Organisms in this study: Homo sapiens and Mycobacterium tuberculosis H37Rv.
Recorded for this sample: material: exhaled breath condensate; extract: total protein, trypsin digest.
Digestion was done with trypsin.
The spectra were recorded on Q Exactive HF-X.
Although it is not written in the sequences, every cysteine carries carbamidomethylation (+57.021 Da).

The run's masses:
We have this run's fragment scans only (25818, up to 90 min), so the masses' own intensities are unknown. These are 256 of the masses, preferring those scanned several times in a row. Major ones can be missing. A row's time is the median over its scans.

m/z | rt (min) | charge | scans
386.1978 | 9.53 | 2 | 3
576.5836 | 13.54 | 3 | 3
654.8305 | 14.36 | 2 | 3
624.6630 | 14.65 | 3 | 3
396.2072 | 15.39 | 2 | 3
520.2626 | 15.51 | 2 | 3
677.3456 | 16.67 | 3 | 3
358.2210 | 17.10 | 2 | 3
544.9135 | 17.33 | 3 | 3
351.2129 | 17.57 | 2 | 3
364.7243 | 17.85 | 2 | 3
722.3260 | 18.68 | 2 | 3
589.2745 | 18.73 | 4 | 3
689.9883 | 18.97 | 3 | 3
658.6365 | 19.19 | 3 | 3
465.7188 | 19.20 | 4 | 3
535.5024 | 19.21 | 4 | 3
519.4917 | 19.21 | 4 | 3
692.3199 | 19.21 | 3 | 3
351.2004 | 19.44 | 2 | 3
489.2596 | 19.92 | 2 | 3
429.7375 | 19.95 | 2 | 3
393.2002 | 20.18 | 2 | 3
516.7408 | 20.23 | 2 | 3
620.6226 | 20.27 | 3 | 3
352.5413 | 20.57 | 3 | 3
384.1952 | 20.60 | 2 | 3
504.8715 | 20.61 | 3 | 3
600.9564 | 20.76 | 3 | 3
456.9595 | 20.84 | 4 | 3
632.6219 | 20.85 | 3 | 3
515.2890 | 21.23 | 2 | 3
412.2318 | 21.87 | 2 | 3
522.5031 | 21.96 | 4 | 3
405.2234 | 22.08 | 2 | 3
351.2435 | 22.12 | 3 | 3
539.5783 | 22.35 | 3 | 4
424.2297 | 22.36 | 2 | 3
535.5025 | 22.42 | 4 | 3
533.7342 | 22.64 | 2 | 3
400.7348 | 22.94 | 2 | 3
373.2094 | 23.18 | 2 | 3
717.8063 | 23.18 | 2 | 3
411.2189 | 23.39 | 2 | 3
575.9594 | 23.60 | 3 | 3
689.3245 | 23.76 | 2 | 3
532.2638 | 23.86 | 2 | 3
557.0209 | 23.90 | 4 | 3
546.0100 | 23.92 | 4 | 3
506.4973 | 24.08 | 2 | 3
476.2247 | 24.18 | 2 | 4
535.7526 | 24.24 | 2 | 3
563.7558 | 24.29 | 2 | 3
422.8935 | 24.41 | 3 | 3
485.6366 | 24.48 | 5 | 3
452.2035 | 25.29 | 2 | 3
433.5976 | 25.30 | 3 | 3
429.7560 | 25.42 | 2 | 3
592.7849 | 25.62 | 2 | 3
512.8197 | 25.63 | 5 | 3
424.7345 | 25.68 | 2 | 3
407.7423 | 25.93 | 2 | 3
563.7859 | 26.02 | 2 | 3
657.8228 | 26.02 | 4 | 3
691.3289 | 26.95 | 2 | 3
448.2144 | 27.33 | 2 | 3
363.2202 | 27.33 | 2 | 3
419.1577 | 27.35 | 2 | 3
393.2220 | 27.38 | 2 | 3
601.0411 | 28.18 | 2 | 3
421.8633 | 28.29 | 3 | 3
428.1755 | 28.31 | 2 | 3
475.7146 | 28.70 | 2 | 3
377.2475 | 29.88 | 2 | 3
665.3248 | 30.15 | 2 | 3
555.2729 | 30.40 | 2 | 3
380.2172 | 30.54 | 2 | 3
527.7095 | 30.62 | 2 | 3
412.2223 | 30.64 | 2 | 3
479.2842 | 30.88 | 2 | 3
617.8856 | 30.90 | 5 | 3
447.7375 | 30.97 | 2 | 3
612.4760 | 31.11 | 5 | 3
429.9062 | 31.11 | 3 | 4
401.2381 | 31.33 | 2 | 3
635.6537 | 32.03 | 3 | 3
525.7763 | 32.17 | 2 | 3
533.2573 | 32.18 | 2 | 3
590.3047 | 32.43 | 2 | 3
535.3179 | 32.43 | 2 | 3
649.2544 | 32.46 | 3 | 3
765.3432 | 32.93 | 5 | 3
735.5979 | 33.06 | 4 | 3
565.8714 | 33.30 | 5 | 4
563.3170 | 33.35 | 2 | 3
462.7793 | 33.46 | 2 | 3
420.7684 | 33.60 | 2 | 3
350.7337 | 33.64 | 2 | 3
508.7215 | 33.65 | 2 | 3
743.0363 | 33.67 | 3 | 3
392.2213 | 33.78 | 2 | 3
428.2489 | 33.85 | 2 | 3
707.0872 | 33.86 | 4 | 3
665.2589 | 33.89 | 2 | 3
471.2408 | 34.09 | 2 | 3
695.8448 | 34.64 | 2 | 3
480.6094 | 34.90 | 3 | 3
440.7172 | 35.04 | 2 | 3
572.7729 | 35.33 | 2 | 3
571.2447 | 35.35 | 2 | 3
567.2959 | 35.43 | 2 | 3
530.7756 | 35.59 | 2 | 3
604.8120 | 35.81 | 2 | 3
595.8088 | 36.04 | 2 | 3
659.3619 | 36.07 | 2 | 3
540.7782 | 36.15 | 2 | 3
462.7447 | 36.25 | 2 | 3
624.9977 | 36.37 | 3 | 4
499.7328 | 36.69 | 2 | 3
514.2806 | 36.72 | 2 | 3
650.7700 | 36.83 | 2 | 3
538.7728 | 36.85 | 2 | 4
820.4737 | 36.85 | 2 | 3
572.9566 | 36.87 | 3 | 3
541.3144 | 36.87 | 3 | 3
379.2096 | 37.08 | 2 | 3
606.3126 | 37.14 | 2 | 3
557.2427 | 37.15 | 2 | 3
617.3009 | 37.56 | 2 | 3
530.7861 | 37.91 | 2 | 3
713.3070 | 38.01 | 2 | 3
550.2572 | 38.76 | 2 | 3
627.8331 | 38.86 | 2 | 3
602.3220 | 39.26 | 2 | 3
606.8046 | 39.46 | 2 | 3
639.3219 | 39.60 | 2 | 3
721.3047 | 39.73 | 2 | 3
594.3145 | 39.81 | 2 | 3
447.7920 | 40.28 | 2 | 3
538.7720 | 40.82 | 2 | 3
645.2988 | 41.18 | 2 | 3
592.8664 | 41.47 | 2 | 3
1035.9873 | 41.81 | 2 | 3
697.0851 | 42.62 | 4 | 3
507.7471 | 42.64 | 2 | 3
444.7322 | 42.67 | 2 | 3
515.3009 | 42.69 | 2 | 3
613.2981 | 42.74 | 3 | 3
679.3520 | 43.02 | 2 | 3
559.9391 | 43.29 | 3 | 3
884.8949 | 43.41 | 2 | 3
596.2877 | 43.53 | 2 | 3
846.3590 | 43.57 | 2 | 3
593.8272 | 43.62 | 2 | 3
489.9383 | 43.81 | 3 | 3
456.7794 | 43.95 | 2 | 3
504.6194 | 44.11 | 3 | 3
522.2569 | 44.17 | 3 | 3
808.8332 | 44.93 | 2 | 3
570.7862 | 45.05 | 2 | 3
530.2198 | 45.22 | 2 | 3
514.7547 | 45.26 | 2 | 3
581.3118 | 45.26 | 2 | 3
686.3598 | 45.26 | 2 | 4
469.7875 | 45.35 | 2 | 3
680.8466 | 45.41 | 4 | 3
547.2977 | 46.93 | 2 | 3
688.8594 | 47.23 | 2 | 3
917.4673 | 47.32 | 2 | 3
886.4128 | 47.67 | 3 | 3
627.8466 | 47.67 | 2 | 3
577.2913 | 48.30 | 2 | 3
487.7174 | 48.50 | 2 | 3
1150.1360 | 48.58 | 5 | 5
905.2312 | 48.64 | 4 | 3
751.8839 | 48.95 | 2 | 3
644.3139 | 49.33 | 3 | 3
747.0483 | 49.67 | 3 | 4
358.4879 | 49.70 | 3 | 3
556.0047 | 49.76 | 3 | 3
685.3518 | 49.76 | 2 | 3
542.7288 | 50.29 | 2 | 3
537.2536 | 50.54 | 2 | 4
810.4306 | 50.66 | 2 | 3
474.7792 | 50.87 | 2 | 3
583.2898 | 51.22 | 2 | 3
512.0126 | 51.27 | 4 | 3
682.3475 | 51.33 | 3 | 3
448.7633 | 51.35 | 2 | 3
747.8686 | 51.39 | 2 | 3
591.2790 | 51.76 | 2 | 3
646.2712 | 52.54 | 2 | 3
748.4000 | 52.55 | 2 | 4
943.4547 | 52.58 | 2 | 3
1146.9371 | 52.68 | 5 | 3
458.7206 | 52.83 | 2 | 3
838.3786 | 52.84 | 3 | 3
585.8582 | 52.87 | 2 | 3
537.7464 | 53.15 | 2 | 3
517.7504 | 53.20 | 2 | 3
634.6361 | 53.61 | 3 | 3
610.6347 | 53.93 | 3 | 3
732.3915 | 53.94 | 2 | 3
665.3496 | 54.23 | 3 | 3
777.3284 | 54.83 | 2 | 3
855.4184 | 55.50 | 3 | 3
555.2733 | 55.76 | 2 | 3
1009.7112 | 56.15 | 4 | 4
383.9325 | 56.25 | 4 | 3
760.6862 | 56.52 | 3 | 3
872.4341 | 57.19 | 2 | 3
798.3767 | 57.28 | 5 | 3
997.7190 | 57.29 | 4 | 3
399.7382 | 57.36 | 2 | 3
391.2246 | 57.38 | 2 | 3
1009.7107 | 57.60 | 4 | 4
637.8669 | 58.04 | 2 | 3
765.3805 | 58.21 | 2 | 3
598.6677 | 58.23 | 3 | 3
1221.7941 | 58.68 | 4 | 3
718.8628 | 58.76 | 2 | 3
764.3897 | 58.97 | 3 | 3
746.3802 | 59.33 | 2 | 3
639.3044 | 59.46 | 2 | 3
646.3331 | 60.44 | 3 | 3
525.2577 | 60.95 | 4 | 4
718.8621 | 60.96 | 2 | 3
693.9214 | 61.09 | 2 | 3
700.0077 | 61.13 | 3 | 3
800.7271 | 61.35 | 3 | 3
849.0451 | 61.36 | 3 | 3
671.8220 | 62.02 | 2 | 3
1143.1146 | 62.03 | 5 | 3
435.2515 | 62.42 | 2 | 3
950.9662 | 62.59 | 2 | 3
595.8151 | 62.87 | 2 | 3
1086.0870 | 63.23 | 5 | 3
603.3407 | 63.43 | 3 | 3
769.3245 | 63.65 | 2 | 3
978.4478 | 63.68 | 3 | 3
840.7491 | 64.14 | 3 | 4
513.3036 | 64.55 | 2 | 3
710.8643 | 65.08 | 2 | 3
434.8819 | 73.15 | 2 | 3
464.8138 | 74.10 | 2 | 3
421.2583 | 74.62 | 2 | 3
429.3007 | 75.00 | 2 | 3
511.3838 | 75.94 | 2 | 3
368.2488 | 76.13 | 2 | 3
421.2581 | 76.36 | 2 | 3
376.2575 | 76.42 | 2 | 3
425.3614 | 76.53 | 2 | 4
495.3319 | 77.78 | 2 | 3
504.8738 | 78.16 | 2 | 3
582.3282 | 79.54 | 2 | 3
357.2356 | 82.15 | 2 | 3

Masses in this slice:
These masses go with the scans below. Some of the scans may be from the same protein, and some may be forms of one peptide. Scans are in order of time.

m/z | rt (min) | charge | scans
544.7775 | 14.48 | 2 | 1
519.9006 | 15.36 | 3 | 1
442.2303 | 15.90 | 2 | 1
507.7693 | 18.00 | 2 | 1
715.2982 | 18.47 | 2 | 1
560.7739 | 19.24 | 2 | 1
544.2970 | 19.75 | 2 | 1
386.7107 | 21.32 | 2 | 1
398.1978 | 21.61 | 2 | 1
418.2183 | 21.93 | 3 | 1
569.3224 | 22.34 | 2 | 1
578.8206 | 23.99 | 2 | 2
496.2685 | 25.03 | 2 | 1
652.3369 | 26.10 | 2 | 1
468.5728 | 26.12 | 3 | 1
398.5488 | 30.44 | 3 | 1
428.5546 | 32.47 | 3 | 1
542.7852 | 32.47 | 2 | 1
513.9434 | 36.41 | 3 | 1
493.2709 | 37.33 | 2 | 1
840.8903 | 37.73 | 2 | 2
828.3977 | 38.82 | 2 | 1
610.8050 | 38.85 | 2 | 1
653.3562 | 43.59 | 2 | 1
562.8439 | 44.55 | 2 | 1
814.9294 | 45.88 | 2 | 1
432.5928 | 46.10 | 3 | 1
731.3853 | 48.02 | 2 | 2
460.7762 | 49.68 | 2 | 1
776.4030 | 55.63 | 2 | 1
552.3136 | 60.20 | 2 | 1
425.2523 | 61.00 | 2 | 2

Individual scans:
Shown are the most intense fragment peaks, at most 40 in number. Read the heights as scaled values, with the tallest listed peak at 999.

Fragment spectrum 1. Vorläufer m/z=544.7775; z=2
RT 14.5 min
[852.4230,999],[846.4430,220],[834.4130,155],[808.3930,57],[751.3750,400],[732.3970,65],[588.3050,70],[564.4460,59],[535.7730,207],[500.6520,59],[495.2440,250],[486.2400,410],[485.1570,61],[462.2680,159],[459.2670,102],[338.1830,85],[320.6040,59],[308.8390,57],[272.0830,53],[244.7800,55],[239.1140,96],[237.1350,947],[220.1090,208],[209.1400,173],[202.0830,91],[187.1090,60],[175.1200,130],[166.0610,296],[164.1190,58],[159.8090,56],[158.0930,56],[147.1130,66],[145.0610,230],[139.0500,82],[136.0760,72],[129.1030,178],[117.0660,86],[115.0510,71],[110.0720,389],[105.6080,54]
Suggested sequence: VHTYEAVNR
Confidence: firm
Lower-ranked matches: -
Matched peaks: 110.0720 immonium H, 136.0760 immonium Y, 158.0930 y1-NH3, 175.1200 y1, 209.1400 a2, 237.1350 b2, 239.1140 internal HT, 338.1830 b3, 459.2670 y4, 486.2400 y8-H2O++, 495.2440 y8++, 535.7730 precursor-H2O++, 588.3050 y5, 751.3750 y6, 834.4130 y7-H2O, 852.4230 y7

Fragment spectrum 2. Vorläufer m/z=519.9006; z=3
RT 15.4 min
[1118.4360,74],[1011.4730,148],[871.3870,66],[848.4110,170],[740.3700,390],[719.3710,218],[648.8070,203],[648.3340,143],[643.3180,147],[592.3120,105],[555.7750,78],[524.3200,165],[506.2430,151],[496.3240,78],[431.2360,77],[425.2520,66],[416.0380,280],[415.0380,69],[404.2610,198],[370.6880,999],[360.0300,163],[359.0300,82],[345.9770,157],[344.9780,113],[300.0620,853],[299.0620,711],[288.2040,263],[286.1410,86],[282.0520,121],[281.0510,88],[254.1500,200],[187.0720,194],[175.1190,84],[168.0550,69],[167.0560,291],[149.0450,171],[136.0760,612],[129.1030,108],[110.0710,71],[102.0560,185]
Suggested sequence: GGM(ox)GEVYEAEDTRK
Confidence: firm
Lower-ranked matches: -
Matched peaks: 102.0560 immonium E, 129.1030 y1-H2O, 136.0760 immonium Y, 286.1410 internal GEV, 404.2610 y3, 506.2430 y8++, 555.7750 y9++, 648.3340 y5, 648.8070 y11++, 719.3710 y6, 848.4110 y7, 1011.4730 y8

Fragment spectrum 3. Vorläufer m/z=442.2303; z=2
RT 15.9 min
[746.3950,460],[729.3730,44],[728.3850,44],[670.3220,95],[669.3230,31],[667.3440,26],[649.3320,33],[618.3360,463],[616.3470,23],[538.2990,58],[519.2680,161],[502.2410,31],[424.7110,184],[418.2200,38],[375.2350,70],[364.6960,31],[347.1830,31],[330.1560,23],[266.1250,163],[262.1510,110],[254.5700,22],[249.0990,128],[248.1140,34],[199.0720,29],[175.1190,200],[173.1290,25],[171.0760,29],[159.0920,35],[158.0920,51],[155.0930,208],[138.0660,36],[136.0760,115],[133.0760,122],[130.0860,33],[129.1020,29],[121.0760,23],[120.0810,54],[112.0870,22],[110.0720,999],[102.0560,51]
Suggested sequence: HQVTGWR
Confidence: firm
Lower-ranked matches: -
Matched peaks: 110.0720 immonium H, 112.0870 immonium R-NH3, 158.0920 y1-NH3, 159.0920 immonium W, 175.1190 y1, 248.1140 b2-H2O, 249.0990 b2-NH3, 266.1250 b2, 347.1830 b3-H2O, 364.6960 y6-H2O++, 418.2200 y3, 502.2410 y4-NH3, 519.2680 y4, 618.3360 y5, 728.3850 y6-H2O, 729.3730 y6-NH3, 746.3950 y6

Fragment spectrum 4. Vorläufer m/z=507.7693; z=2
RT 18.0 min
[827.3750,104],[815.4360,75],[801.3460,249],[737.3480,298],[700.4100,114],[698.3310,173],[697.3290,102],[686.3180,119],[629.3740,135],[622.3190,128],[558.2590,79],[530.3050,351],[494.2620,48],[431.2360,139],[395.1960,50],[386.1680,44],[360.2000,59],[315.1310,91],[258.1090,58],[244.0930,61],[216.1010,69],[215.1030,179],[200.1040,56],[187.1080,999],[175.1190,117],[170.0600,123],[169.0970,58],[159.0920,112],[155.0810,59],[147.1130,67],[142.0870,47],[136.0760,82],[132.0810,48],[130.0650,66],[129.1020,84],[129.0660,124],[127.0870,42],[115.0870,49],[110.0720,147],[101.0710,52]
Suggested sequence: GAADAVVAANR
Confidence: firm
Lower-ranked matches: -
Matched peaks: 101.0710 a2, 129.0660 b2, 175.1190 y1, 200.1040 b3, 258.1090 internal AAD, 315.1310 b4, 360.2000 y3, 386.1680 b5, 431.2360 y4, 530.3050 y5, 629.3740 y6, 700.4100 y7, 815.4360 y8
Probably mixed in: DVDGAYM(ox)TK, 2+, precursor 508.22. Ions: 147.1130 y1, 215.1030 b2, 395.1960 y3, 558.2590 y4, 686.3180 y6, 801.3460 y7

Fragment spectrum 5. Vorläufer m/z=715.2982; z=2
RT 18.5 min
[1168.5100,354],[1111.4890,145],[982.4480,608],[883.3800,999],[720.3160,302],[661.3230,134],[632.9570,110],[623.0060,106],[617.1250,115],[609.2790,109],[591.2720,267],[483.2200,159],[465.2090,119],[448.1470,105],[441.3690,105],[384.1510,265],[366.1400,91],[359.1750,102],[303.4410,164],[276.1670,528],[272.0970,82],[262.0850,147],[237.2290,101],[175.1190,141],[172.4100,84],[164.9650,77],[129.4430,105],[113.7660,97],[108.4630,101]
Compared with scan 2, this peptide measures about 128.10 Da lighter. Moved by the same mass: scan 2's y3 to 276.1670 (y2 here), y6 to 591.2720 (y5 here), y7 to 720.3160 (y6 here), y8 to 883.3800 (y7 here).
Suggested sequence: GGM(ox)GEVYEAEDTR
Confidence: firm
Lower-ranked matches: -
Matched peaks: 175.1190 y1, 262.0850 b3, 276.1670 y2, 384.1510 b5-CH4SO, 448.1470 b5, 483.2200 b6-CH4SO, 591.2720 y5, 720.3160 y6, 883.3800 y7, 982.4480 y8, 1111.4890 y9, 1168.5100 y10

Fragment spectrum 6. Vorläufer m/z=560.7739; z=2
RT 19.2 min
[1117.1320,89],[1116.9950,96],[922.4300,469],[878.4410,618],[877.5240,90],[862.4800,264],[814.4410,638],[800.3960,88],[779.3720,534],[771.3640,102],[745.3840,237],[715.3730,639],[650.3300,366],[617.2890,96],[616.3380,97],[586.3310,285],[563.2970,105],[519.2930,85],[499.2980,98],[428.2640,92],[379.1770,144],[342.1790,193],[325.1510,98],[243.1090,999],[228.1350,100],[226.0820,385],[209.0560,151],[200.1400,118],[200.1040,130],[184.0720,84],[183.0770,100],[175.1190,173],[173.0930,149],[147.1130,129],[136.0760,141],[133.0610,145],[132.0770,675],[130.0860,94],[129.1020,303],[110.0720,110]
Suggested sequence: NQVESAIGM(ox)R
Confidence: firm
Lower-ranked matches: -
Matched peaks: 175.1190 y1, 226.0820 b2-NH3, 243.1090 b2, 325.1510 b3-NH3, 342.1790 b3, 379.1770 y3, 428.2640 y4-CH4SO, 499.2980 y5-CH4SO, 563.2970 y5, 586.3310 y6-CH4SO, 650.3300 y6, 715.3730 y7-CH4SO, 779.3720 y7, 814.4410 y8-CH4SO, 878.4410 y8

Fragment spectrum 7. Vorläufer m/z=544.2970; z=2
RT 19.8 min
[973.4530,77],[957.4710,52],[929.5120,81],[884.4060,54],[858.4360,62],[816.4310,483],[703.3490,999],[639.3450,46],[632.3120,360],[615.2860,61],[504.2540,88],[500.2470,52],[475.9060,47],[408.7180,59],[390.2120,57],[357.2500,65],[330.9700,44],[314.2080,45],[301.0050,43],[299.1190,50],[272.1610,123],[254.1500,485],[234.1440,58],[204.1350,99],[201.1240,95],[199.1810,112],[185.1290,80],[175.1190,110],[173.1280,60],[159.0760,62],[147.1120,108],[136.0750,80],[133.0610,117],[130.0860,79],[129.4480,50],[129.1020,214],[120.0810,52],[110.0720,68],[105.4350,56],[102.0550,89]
Suggested sequence: ASLLAQNNTR
Confidence: firm
Lower-ranked matches: -
Matched peaks: 159.0760 b2, 173.1280 internal SL-CO, 175.1190 y1, 185.1290 internal LA, 201.1240 internal SL, 254.1500 b3-H2O, 272.1610 b3, 314.2080 internal SLL, 390.2120 y3, 408.7180 y7++, 504.2540 y4, 615.2860 y5-NH3, 632.3120 y5, 703.3490 y6, 816.4310 y7, 929.5120 y8

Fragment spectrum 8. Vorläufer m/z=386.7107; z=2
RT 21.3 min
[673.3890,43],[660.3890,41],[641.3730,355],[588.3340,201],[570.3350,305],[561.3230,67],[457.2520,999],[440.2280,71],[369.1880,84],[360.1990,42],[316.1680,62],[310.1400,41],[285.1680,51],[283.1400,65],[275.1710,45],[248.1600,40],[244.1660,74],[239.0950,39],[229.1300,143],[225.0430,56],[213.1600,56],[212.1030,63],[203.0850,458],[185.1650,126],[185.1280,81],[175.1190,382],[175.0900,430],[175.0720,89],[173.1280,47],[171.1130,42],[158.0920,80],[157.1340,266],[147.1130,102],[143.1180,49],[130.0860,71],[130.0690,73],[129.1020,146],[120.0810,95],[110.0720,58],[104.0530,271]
Suggested sequence: MALPNAR
Confidence: firm
Lower-ranked matches: -
Matched peaks: 104.0530 immonium M, 157.1340 internal AL-CO, 158.0920 y1-NH3, 175.0900 a2, 175.1190 y1, 185.1280 internal AL, 203.0850 b2, 212.1030 internal PN, 229.1300 y4++, 283.1400 internal PNA, 316.1680 b3, 360.1990 y3, 440.2280 y4-NH3, 457.2520 y4, 570.3350 y5, 641.3730 y6

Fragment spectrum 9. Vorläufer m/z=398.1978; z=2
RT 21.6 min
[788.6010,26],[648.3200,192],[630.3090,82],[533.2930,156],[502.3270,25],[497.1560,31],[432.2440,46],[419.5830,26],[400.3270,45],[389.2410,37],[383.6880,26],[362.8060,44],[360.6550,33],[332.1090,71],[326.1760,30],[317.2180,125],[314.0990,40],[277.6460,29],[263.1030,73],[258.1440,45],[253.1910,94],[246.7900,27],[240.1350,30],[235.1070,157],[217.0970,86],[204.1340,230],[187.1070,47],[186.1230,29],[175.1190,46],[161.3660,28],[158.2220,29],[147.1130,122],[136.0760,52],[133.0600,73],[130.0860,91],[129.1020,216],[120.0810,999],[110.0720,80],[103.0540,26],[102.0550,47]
Suggested sequence: FDTDIGK
Confidence: firm
Lower-ranked matches: -
Matched peaks: 120.0810 immonium F, 129.1020 y1-H2O, 130.0860 y1-NH3, 147.1130 y1, 186.1230 y2-H2O, 187.1070 y2-NH3, 204.1340 y2, 235.1070 a2, 258.1440 y5-H2O++, 263.1030 b2, 314.0990 internal DTD-H2O, 317.2180 y3, 332.1090 internal DTD, 432.2440 y4, 533.2930 y5, 630.3090 y6-H2O, 648.3200 y6

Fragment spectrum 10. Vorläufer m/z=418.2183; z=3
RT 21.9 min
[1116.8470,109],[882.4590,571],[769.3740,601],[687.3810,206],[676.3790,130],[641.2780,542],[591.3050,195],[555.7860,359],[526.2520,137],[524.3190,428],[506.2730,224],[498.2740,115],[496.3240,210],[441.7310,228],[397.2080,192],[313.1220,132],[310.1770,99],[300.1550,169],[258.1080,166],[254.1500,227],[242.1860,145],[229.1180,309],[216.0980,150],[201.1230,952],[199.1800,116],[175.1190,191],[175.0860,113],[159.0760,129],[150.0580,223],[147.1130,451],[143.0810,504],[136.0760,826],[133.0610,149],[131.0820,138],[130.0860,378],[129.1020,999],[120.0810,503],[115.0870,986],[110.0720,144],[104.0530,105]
Suggested sequence: AADILKDESYK
Confidence: firm
Lower-ranked matches: -
Matched peaks: 115.0870 a2, 129.1020 y1-H2O, 130.0860 y1-NH3, 136.0760 immonium Y, 143.0810 b2, 147.1130 y1, 201.1230 internal DI-CO, 229.1180 internal DI, 242.1860 internal LK, 258.1080 b3, 300.1550 internal ADI, 310.1770 y2, 397.2080 y3, 441.7310 y7++, 498.2740 y8++, 526.2520 y4, 555.7860 y9++, 591.3050 y10++, 641.2780 y5, 769.3740 y6, 882.4590 y7

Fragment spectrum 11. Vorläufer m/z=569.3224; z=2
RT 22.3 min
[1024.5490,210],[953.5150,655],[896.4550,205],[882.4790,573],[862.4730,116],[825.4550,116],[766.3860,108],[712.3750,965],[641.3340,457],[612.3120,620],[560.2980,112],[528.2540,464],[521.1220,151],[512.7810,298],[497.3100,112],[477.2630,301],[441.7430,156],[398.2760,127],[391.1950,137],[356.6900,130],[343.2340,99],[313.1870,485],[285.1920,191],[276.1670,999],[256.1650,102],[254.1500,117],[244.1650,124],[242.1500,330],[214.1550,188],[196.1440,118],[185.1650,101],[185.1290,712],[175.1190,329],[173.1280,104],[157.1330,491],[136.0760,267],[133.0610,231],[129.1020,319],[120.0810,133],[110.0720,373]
Suggested sequence: IAAGIALHDTR
Confidence: firm
Lower-ranked matches: -
Matched peaks: 110.0720 immonium H, 157.1330 a2, 175.1190 y1, 185.1290 b2, 242.1500 internal AGI, 256.1650 b3, 276.1670 y2, 285.1920 a4, 313.1870 b4, 356.6900 y6++, 391.1950 y3, 441.7430 y8++, 477.2630 y9++, 497.3100 b6, 512.7810 y10++, 528.2540 y4, 641.3340 y5, 712.3750 y6, 825.4550 y7, 862.4730 b9, 882.4790 y8, 953.5150 y9, 1024.5490 y10

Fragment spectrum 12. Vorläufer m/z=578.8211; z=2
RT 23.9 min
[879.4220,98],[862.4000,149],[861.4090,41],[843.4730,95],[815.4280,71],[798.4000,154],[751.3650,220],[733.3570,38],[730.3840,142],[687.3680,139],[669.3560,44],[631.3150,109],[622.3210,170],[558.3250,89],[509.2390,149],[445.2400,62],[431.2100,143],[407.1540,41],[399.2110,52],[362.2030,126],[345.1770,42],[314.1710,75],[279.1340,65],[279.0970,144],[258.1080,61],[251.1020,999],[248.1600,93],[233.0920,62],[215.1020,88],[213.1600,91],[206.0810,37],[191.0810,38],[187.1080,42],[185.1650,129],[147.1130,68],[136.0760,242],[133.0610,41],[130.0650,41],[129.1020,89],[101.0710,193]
Suggested sequence: VDVLVNNAGGAK
Confidence: good
Lower-ranked matches: -
Matched peaks: 129.1020 y1-H2O, 147.1130 y1, 187.1080 a2, 215.1020 b2, 314.1710 b3, 631.3150 y7, 730.3840 y8, 843.4730 y9
Probably mixed in: DYQELM(ox)NTK, 2+, precursor 579.26. Ions: 248.1600 y2, 279.0970 b2, 362.2030 y3, 407.1540 b3, 509.2390 y4, 622.3210 y5, 751.3650 y6, 879.4220 y7

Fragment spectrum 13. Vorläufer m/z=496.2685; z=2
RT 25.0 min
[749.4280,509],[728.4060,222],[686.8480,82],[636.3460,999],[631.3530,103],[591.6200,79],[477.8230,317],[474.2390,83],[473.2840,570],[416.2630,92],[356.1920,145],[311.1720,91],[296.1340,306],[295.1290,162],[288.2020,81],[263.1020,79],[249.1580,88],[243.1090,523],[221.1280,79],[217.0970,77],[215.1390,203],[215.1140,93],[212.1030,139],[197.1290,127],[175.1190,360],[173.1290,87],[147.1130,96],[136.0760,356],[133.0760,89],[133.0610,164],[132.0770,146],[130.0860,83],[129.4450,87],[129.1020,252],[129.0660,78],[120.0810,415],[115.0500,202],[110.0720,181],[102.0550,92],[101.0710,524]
Suggested sequence: GGQLYGQLR
Confidence: firm
Lower-ranked matches: -
Matched peaks: 101.0710 immonium Q, 115.0500 b2, 136.0760 immonium Y, 175.1190 y1, 215.1140 a3, 243.1090 b3, 288.2020 y2, 356.1920 b4, 416.2630 y3, 473.2840 y4, 636.3460 y5, 749.4280 y6

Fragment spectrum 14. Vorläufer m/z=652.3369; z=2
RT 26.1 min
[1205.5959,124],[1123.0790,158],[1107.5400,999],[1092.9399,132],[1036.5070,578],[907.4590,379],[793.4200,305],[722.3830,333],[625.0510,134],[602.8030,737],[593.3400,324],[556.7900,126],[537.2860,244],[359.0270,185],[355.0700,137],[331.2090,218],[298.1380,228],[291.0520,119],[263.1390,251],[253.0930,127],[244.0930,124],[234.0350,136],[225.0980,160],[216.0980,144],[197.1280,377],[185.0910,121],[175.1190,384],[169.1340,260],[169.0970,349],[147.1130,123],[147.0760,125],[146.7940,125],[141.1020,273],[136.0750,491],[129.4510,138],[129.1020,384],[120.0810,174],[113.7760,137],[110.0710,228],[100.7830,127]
Suggested sequence: VPAENAEYVGVR
Confidence: firm
Lower-ranked matches: -
Matched peaks: 136.0750 immonium Y, 141.1020 internal PA-CO, 169.0970 internal PA, 169.1340 a2, 175.1190 y1, 197.1280 b2, 216.0980 internal EN-CO, 244.0930 internal EN, 263.1390 internal YV, 298.1380 internal PAE, 331.2090 y3, 593.3400 y5, 602.8030 y11++, 722.3830 y6, 793.4200 y7, 907.4590 y8, 1036.5070 y9, 1107.5400 y10

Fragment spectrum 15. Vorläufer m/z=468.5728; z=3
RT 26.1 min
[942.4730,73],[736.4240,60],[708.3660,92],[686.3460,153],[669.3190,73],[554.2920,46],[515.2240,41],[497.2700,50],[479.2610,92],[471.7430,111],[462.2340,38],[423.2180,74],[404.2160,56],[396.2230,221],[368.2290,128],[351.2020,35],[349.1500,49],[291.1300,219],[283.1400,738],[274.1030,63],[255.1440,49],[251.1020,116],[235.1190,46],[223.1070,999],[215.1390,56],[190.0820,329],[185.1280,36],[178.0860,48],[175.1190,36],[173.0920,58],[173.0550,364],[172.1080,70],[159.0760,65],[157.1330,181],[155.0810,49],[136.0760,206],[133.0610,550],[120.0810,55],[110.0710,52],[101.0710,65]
Suggested sequence: AIYNPHYEIQR
Confidence: firm
Lower-ranked matches: -
Matched peaks: 101.0710 immonium Q, 110.0710 immonium H, 136.0760 immonium Y, 157.1330 a2, 175.1190 y1, 185.1280 b2, 423.2180 y6++, 462.2340 b4, 471.7430 y7++, 708.3660 y5, 942.4730 y7

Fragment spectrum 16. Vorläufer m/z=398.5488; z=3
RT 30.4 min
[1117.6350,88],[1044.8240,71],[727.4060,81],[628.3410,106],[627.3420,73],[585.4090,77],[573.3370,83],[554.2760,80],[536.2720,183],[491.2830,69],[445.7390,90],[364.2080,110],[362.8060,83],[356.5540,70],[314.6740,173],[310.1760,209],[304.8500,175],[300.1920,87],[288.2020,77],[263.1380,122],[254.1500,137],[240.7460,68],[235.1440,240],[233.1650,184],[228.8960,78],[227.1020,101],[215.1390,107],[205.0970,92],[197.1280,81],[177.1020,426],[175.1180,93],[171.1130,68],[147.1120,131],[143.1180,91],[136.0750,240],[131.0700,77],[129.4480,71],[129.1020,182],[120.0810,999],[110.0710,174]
Suggested sequence: GFVYVHGLSSK
Confidence: firm
Lower-ranked matches: -
Matched peaks: 110.0710 immonium H, 120.0810 immonium F, 129.1020 y1-H2O, 136.0750 immonium Y, 143.1180 internal GL-CO, 147.1120 y1, 171.1130 internal GL, 177.1020 a2, 205.0970 b2, 235.1440 internal VY-CO, 263.1380 internal VY, 314.6740 y6++, 364.2080 y7++, 445.7390 y8++, 491.2830 y5, 628.3410 y6, 727.4060 y7

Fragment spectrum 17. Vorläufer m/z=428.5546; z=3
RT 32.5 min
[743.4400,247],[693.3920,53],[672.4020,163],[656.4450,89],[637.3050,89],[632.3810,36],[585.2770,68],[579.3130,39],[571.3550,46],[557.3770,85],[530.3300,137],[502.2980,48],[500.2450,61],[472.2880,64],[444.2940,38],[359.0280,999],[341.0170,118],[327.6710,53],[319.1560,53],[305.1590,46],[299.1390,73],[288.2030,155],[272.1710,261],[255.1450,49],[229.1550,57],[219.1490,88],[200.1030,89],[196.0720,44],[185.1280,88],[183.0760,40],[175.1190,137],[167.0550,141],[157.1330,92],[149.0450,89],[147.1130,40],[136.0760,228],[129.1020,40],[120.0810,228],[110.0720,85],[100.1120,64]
Suggested sequence: DRLDHFLDPR
Confidence: good
Lower-ranked matches: -
Matched peaks: 110.0720 immonium H, 120.0810 immonium F, 175.1190 y1, 255.1450 y2-NH3, 272.1710 y2, 319.1560 b5++, 500.2450 b4, 637.3050 b5

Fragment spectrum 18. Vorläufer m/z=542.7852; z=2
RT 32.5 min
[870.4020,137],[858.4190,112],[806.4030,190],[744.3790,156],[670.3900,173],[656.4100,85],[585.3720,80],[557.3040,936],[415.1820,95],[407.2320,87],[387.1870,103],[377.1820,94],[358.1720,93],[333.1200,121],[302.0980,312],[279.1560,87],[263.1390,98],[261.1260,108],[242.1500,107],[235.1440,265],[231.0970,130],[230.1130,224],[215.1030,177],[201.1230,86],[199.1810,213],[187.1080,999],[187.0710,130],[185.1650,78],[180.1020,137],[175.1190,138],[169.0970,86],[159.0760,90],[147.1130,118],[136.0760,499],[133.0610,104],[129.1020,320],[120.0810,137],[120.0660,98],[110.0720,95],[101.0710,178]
Suggested sequence: GEDLLPSTPR
Confidence: firm
Lower-ranked matches: -
Matched peaks: 159.0760 a2, 175.1190 y1, 187.0710 b2, 279.1560 y5++, 302.0980 b3, 387.1870 a4, 415.1820 b4, 557.3040 y5, 670.3900 y6

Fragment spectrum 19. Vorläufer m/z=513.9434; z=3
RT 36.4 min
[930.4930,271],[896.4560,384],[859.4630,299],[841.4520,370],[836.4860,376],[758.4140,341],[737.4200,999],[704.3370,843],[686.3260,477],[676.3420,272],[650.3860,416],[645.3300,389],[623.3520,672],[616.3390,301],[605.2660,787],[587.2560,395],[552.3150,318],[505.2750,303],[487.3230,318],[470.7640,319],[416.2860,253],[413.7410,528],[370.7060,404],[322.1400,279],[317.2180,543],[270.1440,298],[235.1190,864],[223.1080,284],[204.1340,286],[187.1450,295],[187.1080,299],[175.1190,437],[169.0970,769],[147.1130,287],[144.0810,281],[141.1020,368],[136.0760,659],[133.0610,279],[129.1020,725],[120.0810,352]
Suggested sequence: HPSEPGVVSYAVLGK
Confidence: firm
Lower-ranked matches: -
Matched peaks: 129.1020 y1-H2O, 136.0760 immonium Y, 147.1130 y1, 187.1080 y2-NH3, 204.1340 y2, 235.1190 b2, 317.2180 y3, 322.1400 internal SYA, 416.2860 y4, 487.3230 y5, 587.2560 b6-H2O, 605.2660 b6, 650.3860 y6, 676.3420 a7, 686.3260 b7-H2O, 704.3370 b7, 737.4200 y7, 836.4860 y8

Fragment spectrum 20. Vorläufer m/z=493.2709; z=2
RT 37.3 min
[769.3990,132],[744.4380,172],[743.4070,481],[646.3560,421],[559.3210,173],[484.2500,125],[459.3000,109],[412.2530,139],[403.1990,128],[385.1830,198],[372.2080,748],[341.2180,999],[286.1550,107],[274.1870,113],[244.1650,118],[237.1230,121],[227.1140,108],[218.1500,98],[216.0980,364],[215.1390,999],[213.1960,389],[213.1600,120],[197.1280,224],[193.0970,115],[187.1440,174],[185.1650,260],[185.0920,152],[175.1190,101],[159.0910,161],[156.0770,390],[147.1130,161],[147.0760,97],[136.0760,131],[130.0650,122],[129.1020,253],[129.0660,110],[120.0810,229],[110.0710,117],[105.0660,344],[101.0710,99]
Suggested sequence: EIPSFAPPK
Confidence: firm
Lower-ranked matches: -
Matched peaks: 120.0810 immonium F, 129.1020 y1-H2O, 147.1130 y1, 185.0920 internal PS, 215.1390 a2, 244.1650 y2, 341.2180 y3, 372.2080 y7++, 403.1990 internal PSFA, 412.2530 y4, 559.3210 y5, 646.3560 y6, 743.4070 y7

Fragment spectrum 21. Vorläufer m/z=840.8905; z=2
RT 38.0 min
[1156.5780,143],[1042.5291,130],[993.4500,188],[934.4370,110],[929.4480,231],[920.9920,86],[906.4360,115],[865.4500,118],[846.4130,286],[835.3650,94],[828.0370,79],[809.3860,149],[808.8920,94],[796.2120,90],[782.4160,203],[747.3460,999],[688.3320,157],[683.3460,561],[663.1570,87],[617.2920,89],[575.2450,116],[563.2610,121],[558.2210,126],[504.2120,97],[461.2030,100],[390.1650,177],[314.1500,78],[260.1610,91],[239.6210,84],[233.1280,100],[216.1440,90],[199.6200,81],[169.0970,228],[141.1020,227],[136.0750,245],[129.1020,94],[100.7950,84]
Suggested sequence: APYENLM(ox)VPSPSM(ox)GR
Confidence: firm
Lower-ranked matches: -
Matched peaks: 136.0750 immonium Y, 141.1020 a2, 169.0970 b2, 314.1500 b3-H2O, 390.1650 internal PYE, 461.2030 b4, 504.2120 internal PYEN, 558.2210 b5-NH3, 563.2610 y5, 575.2450 b5, 617.2920 internal PYENL, 683.3460 y7-CH4SO, 688.3320 b6, 747.3460 y7, 782.4160 y8-CH4SO, 808.8920 precursor-CH4SO++, 835.3650 b7, 846.4130 y8, 906.4360 a8, 929.4480 y9-CH4SO, 934.4370 b8, 993.4500 y9, 1042.5291 y10-CH4SO, 1156.5780 y11-CH4SO

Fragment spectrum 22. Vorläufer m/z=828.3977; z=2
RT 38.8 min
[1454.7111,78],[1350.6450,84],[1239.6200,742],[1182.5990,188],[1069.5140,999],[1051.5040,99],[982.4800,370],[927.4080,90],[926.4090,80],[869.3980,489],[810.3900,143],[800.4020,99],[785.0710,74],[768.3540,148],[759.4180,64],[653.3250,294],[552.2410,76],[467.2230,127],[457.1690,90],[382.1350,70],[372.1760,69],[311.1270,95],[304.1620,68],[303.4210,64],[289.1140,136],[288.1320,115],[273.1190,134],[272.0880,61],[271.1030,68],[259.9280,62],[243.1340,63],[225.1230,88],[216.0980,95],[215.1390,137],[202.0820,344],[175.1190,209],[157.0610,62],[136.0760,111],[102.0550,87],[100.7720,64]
Suggested sequence: SNSQGLSLTDSVYER
Confidence: firm
Lower-ranked matches: -
Matched peaks: 102.0550 immonium E, 136.0760 immonium Y, 175.1190 y1, 202.0820 b2, 215.1390 internal LT, 216.0980 internal SQ, 271.1030 b3-H2O, 272.0880 b3-NH3, 273.1190 internal SQG, 289.1140 b3, 304.1620 y2, 457.1690 b5-NH3, 467.2230 y3, 653.3250 y5, 768.3540 y6, 869.3980 y7, 982.4800 y8, 1051.5040 y9-H2O, 1069.5140 y9, 1182.5990 y10, 1239.6200 y11, 1350.6450 y12-NH3, 1454.7111 y13

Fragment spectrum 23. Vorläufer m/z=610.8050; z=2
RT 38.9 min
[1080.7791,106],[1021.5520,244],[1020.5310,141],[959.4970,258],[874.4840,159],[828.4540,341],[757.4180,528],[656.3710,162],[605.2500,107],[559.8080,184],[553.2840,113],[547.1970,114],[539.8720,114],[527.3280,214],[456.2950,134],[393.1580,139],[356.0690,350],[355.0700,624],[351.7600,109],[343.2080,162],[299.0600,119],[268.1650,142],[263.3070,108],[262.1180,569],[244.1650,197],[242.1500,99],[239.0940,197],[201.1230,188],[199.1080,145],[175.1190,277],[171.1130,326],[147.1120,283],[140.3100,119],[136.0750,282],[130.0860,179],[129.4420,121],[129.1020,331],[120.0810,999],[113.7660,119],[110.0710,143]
Suggested sequence: FNMATEALPAR
Confidence: good
Lower-ranked matches: -
Matched peaks: 120.0810 immonium F, 175.1190 y1, 262.1180 b2, 343.2080 y3, 393.1580 b3, 456.2950 y4, 527.3280 y5, 656.3710 y6, 757.4180 y7, 828.4540 y8, 959.4970 y9

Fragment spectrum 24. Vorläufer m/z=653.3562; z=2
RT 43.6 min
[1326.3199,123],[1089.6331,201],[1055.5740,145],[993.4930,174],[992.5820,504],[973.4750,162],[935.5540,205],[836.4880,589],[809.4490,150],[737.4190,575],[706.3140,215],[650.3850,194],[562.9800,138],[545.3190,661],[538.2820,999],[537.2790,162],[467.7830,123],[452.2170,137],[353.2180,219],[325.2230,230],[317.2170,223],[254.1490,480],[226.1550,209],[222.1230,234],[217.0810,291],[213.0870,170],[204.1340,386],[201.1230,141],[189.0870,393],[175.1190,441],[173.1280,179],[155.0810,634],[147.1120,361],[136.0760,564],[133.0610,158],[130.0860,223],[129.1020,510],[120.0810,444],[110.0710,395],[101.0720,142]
Relative to scan 19, this peptide measures about 234.11 Da lighter. Recurring here: scan 19's y1, y2, y3, y6, y7 and y8.
Suggested sequence: SEPGVVSYAVLGK
Confidence: firm
Lower-ranked matches: -
Matched peaks: 129.1020 y1-H2O, 130.0860 y1-NH3, 136.0760 immonium Y, 147.1120 y1, 155.0810 internal PG, 189.0870 a2, 204.1340 y2, 217.0810 b2, 254.1490 internal PGV, 317.2170 y3, 353.2180 internal PGVV, 452.2170 b5-H2O, 545.3190 y11++, 650.3850 y6, 737.4190 y7, 836.4880 y8, 935.5540 y9, 992.5820 y10, 1089.6331 y11

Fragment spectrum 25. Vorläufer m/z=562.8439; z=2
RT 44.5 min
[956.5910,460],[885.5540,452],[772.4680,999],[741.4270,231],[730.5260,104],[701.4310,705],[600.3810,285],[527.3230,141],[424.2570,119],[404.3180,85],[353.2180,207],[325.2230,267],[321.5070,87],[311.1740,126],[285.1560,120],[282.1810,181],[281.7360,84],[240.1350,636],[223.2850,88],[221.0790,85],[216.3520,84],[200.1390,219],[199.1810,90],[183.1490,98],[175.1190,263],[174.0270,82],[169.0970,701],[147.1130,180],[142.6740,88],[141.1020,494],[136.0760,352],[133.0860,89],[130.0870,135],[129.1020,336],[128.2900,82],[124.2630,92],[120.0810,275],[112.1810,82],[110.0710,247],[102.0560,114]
Suggested sequence: APAIATGLALAR
Confidence: firm
Lower-ranked matches: -
Matched peaks: 141.1020 a2, 169.0970 b2, 175.1190 y1, 240.1350 b3, 282.1810 internal PAI, 325.2230 a4, 353.2180 b4, 424.2570 b5, 527.3230 y11++, 600.3810 y6, 701.4310 y7, 772.4680 y8, 885.5540 y9, 956.5910 y10

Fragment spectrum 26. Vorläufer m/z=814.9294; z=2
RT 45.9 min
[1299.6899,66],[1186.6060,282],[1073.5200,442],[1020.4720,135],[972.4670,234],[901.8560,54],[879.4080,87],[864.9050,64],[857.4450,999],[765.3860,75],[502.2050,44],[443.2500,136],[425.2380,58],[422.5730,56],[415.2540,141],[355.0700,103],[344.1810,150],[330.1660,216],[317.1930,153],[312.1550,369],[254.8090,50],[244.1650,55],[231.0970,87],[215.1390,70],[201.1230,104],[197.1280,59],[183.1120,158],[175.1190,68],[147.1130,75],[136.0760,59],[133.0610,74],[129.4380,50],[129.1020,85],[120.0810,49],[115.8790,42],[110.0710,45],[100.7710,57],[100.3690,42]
Suggested sequence: VTEILTDPTNLDAAR
Confidence: firm
Lower-ranked matches: -
Matched peaks: 175.1190 y1, 183.1120 b2-H2O, 197.1280 internal LT-H2O, 201.1230 b2, 215.1390 internal LT, 231.0970 internal TE, 312.1550 b3-H2O, 317.1930 y3, 330.1660 b3, 344.1810 internal TEI, 415.2540 a4, 425.2380 b4-H2O, 443.2500 b4, 765.3860 y14++, 857.4450 y8, 972.4670 y9, 1073.5200 y10, 1186.6060 y11, 1299.6899 y12

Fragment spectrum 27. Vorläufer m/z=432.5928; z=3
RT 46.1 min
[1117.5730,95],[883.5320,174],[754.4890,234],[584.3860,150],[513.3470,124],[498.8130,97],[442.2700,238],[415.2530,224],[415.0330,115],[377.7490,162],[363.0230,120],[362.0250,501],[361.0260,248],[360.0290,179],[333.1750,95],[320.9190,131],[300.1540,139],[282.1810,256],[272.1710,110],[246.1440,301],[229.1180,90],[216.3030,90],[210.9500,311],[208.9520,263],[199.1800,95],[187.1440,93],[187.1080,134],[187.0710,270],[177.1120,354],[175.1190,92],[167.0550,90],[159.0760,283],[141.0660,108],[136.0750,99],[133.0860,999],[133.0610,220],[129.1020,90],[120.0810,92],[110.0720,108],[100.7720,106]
Suggested sequence: DALIEGLALKPR
Confidence: firm
Lower-ranked matches: -
Matched peaks: 159.0760 a2, 175.1190 y1, 187.0710 b2, 272.1710 y2, 300.1540 b3, 377.7490 y7++, 442.2700 y8++, 498.8130 y9++, 513.3470 y4, 584.3860 y5, 754.4890 y7, 883.5320 y8

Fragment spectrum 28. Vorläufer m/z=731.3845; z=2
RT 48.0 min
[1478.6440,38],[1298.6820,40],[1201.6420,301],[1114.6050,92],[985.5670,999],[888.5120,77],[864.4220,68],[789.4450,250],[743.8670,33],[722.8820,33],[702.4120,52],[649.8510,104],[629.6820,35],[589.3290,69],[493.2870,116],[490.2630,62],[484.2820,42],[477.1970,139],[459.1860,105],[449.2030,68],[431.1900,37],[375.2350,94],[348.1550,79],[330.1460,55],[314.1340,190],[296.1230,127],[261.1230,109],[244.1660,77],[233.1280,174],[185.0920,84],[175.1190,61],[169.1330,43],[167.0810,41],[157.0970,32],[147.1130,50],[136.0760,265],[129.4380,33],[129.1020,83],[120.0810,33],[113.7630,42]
Suggested sequence: YPSEPVSLVDVTR
Confidence: firm
Lower-ranked matches: -
Matched peaks: 136.0760 immonium Y, 157.0970 internal PS-CO, 167.0810 internal PS-H2O, 175.1190 y1, 185.0920 internal PS, 233.1280 a2, 261.1230 b2, 296.1230 internal PSE-H2O, 314.1340 internal PSE, 330.1460 b3-H2O, 348.1550 b3, 375.2350 y3, 449.2030 a4, 459.1860 b4-H2O, 477.1970 b4, 484.2820 y9-H2O++, 490.2630 y4, 493.2870 y9++, 589.3290 y5, 649.8510 y12++, 702.4120 y6, 789.4450 y7, 888.5120 y8, 985.5670 y9, 1114.6050 y10, 1201.6420 y11, 1298.6820 y12

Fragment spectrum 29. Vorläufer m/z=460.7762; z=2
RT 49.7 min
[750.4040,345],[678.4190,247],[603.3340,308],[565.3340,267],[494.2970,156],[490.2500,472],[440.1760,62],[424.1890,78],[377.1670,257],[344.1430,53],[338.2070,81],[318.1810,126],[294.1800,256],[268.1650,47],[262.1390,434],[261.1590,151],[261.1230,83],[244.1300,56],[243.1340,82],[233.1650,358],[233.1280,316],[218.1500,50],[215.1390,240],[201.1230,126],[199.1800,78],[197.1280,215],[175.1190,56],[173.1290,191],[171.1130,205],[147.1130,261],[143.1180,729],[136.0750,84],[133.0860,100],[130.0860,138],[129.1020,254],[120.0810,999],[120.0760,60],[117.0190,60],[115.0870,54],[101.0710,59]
Suggested sequence: ELLATVFK
Confidence: firm
Lower-ranked matches: -
Matched peaks: 120.0810 immonium F, 129.1020 y1-H2O, 130.0860 y1-NH3, 147.1130 y1, 215.1390 a2, 243.1340 b2, 294.1800 y2, 338.2070 b3-H2O, 494.2970 y4, 565.3340 y5, 678.4190 y6
Probably mixed in: GLFIIDDK, 2+, precursor 460.76. Ions: 171.1130 b2, 262.1390 y2, 318.1810 b3, 377.1670 y3, 490.2500 y4, 603.3340 y5, 750.4040 y6

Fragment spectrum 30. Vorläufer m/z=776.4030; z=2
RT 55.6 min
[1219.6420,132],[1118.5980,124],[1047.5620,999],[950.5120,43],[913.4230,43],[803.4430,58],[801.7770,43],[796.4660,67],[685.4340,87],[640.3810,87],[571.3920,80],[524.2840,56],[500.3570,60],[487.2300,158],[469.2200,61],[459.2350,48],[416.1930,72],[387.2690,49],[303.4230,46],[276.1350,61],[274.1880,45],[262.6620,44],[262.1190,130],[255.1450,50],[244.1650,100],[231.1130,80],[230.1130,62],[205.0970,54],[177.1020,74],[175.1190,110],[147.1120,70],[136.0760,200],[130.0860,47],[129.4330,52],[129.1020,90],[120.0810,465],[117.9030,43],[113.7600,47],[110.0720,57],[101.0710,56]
Suggested sequence: GFGATAPFYGTPLPR
Confidence: firm
Lower-ranked matches: -
Matched peaks: 120.0810 immonium F, 136.0760 immonium Y, 175.1190 y1, 177.1020 a2, 205.0970 b2, 230.1130 internal GAT, 255.1450 y2-NH3, 262.1190 b3, 276.1350 internal FGA, 416.1930 b5-H2O, 487.2300 b6-H2O, 524.2840 y9++, 640.3810 y6, 803.4430 y7, 950.5120 y8, 1047.5620 y9, 1118.5980 y10, 1219.6420 y11

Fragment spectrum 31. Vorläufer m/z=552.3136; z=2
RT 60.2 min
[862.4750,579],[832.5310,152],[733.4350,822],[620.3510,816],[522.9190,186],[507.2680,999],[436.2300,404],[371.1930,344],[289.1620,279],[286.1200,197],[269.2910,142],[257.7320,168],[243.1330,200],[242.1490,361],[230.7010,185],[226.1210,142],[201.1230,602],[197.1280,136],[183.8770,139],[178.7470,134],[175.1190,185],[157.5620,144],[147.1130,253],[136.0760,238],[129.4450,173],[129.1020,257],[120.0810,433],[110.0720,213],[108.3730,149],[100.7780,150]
Suggested sequence: AGLELLAFGGR
Confidence: good
Lower-ranked matches: AGIELLAFGGR, speculative
I/L variants: identical fragment masses.
Matched peaks for the first candidate: 120.0810 immonium F, 175.1190 y1, 242.1490 b3, 243.1330 internal LE, 289.1620 y3, 371.1930 b4, 436.2300 y4, 507.2680 y5, 620.3510 y6, 733.4350 y7, 862.4750 y8

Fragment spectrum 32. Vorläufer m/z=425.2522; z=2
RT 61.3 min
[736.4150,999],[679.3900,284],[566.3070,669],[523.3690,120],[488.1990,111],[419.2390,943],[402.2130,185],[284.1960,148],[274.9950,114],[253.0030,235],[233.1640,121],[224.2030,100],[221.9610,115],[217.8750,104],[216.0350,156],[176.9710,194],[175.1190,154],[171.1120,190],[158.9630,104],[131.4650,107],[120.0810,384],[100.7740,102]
Suggested sequence: LGLFPFR
Confidence: firm
Lower-ranked matches: -
Matched peaks: 120.0810 immonium F, 171.1120 b2, 175.1190 y1, 284.1960 b3, 402.2130 y3-NH3, 419.2390 y3, 566.3070 y4, 679.3900 y5, 736.4150 y6

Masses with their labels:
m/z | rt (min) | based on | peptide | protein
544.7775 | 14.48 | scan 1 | VHTYEAVNR | Possible bifunctional enzyme long-chain acyl-CoA synthase and lipase (O33185)
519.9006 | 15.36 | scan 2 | GGM(ox)GEVYEAEDTRK | pknD
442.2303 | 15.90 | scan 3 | HQVTGWR | eccB3
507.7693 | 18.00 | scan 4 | GAADAVVAANR | Possible bifunctional enzyme long-chain acyl-CoA synthase and lipase (O33185)
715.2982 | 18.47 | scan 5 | GGM(ox)GEVYEAEDTR | pknD
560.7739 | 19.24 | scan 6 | NQVESAIGM(ox)R | atpB
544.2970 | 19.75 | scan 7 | ASLLAQNNTR | mpt51
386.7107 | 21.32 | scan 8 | MALPNAR | clpP2
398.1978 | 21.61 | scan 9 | FDTDIGK | Phosphate ABC transporter substrate-binding protein (O33182)
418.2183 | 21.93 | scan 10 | AADILKDESYK | Rv1636
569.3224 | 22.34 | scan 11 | IAAGIALHDTR | eccB3
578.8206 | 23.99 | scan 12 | VDVLVNNAGGAK | Rv0484c
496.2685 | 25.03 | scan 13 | GGQLYGQLR | Conserved protein (P71897)
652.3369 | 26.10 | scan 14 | VPAENAEYVGVR | carD
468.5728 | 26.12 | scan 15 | AIYNPHYEIQR | Conserved protein (O07196)
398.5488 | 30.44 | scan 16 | GFVYVHGLSSK | argG
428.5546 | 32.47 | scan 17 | DRLDHFLDPR | Conserved protein (O07256)
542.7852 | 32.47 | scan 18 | GEDLLPSTPR | gltX
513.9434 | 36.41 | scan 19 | HPSEPGVVSYAVLGK | Conserved protein (I6XI06)
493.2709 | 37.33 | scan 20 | EIPSFAPPK | Probable succinate dehydrogenase [iron-sulfur subunit] (Succinic dehydrogenase) (O53669)
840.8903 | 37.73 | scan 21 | APYENLM(ox)VPSPSM(ox)GR | mpt51
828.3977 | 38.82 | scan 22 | SNSQGLSLTDSVYER | clpP1
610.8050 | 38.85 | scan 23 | FNMATEALPAR | Probable integral membrane protein (O06403)
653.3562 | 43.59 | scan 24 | SEPGVVSYAVLGK | Conserved protein (I6XI06)
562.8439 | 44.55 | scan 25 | APAIATGLALAR | korB
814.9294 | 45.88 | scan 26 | VTEILTDPTNLDAAR | Possible bifunctional enzyme long-chain acyl-CoA synthase and lipase (O33185)
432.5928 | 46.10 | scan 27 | DALIEGLALKPR | gltX
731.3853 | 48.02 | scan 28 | YPSEPVSLVDVTR | eccB3
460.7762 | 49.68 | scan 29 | ELLATVFK | mas
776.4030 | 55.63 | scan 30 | GFGATAPFYGTPLPR | Conserved protein (O86353)
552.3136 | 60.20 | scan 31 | AGLELLAFGGR | mas
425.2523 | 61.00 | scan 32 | LGLFPFR | mas (or a close relative)

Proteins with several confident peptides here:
- Scans 1, 4 and 26: 3 peptides of Possible bifunctional enzyme long-chain acyl-CoA synthase and lipase (Rv1683, O33185, Mycobacterium tuberculosis). These scans cover residues 410-420, 473-481 and 543-557 of its 999 residues.
- Scans 2 and 5: 2 peptides of Serine/threonine-protein kinase PknD (pknD, P9WI79, Mycobacterium tuberculosis). These scans cover residues 24-37 of its 664 residues.
- Scans 3, 11 and 28: 3 peptides of ESX-3 secretion system ATPase EccB3 (eccB3, P9WNR3, Mycobacterium tuberculosis). These scans cover residues 40-46, 52-62 and 370-382 of its 538 residues.
- Scans 7 and 21: 2 peptides of MPT51/MPB51 antigen (mpt51, P9WQN7, Mycobacterium tuberculosis). These scans cover residues 34-48 and 216-225 of its 299 residues.
- Scans 18 and 27: 2 peptides of Glutamate--tRNA ligase (gltX, P9WFV9, Mycobacterium tuberculosis). These scans cover residues 215-224 and 434-445 of its 490 residues.
- Scans 19 and 24: 2 peptides of Conserved protein (Rv3705c, I6XI06, Mycobacterium tuberculosis). These scans cover residues 26-40 of its 214 residues.
- Scans 29, 31 and 32: 3 peptides of Probable multifunctional mycocerosic acid synthase membrane-associated Mas (mas, I6Y231, Mycobacterium tuberculosis). These scans cover residues 1642-1652, 1667-1673 and 1696-1703 of its 2111 residues. 1 of the peptides could also come from a close relative.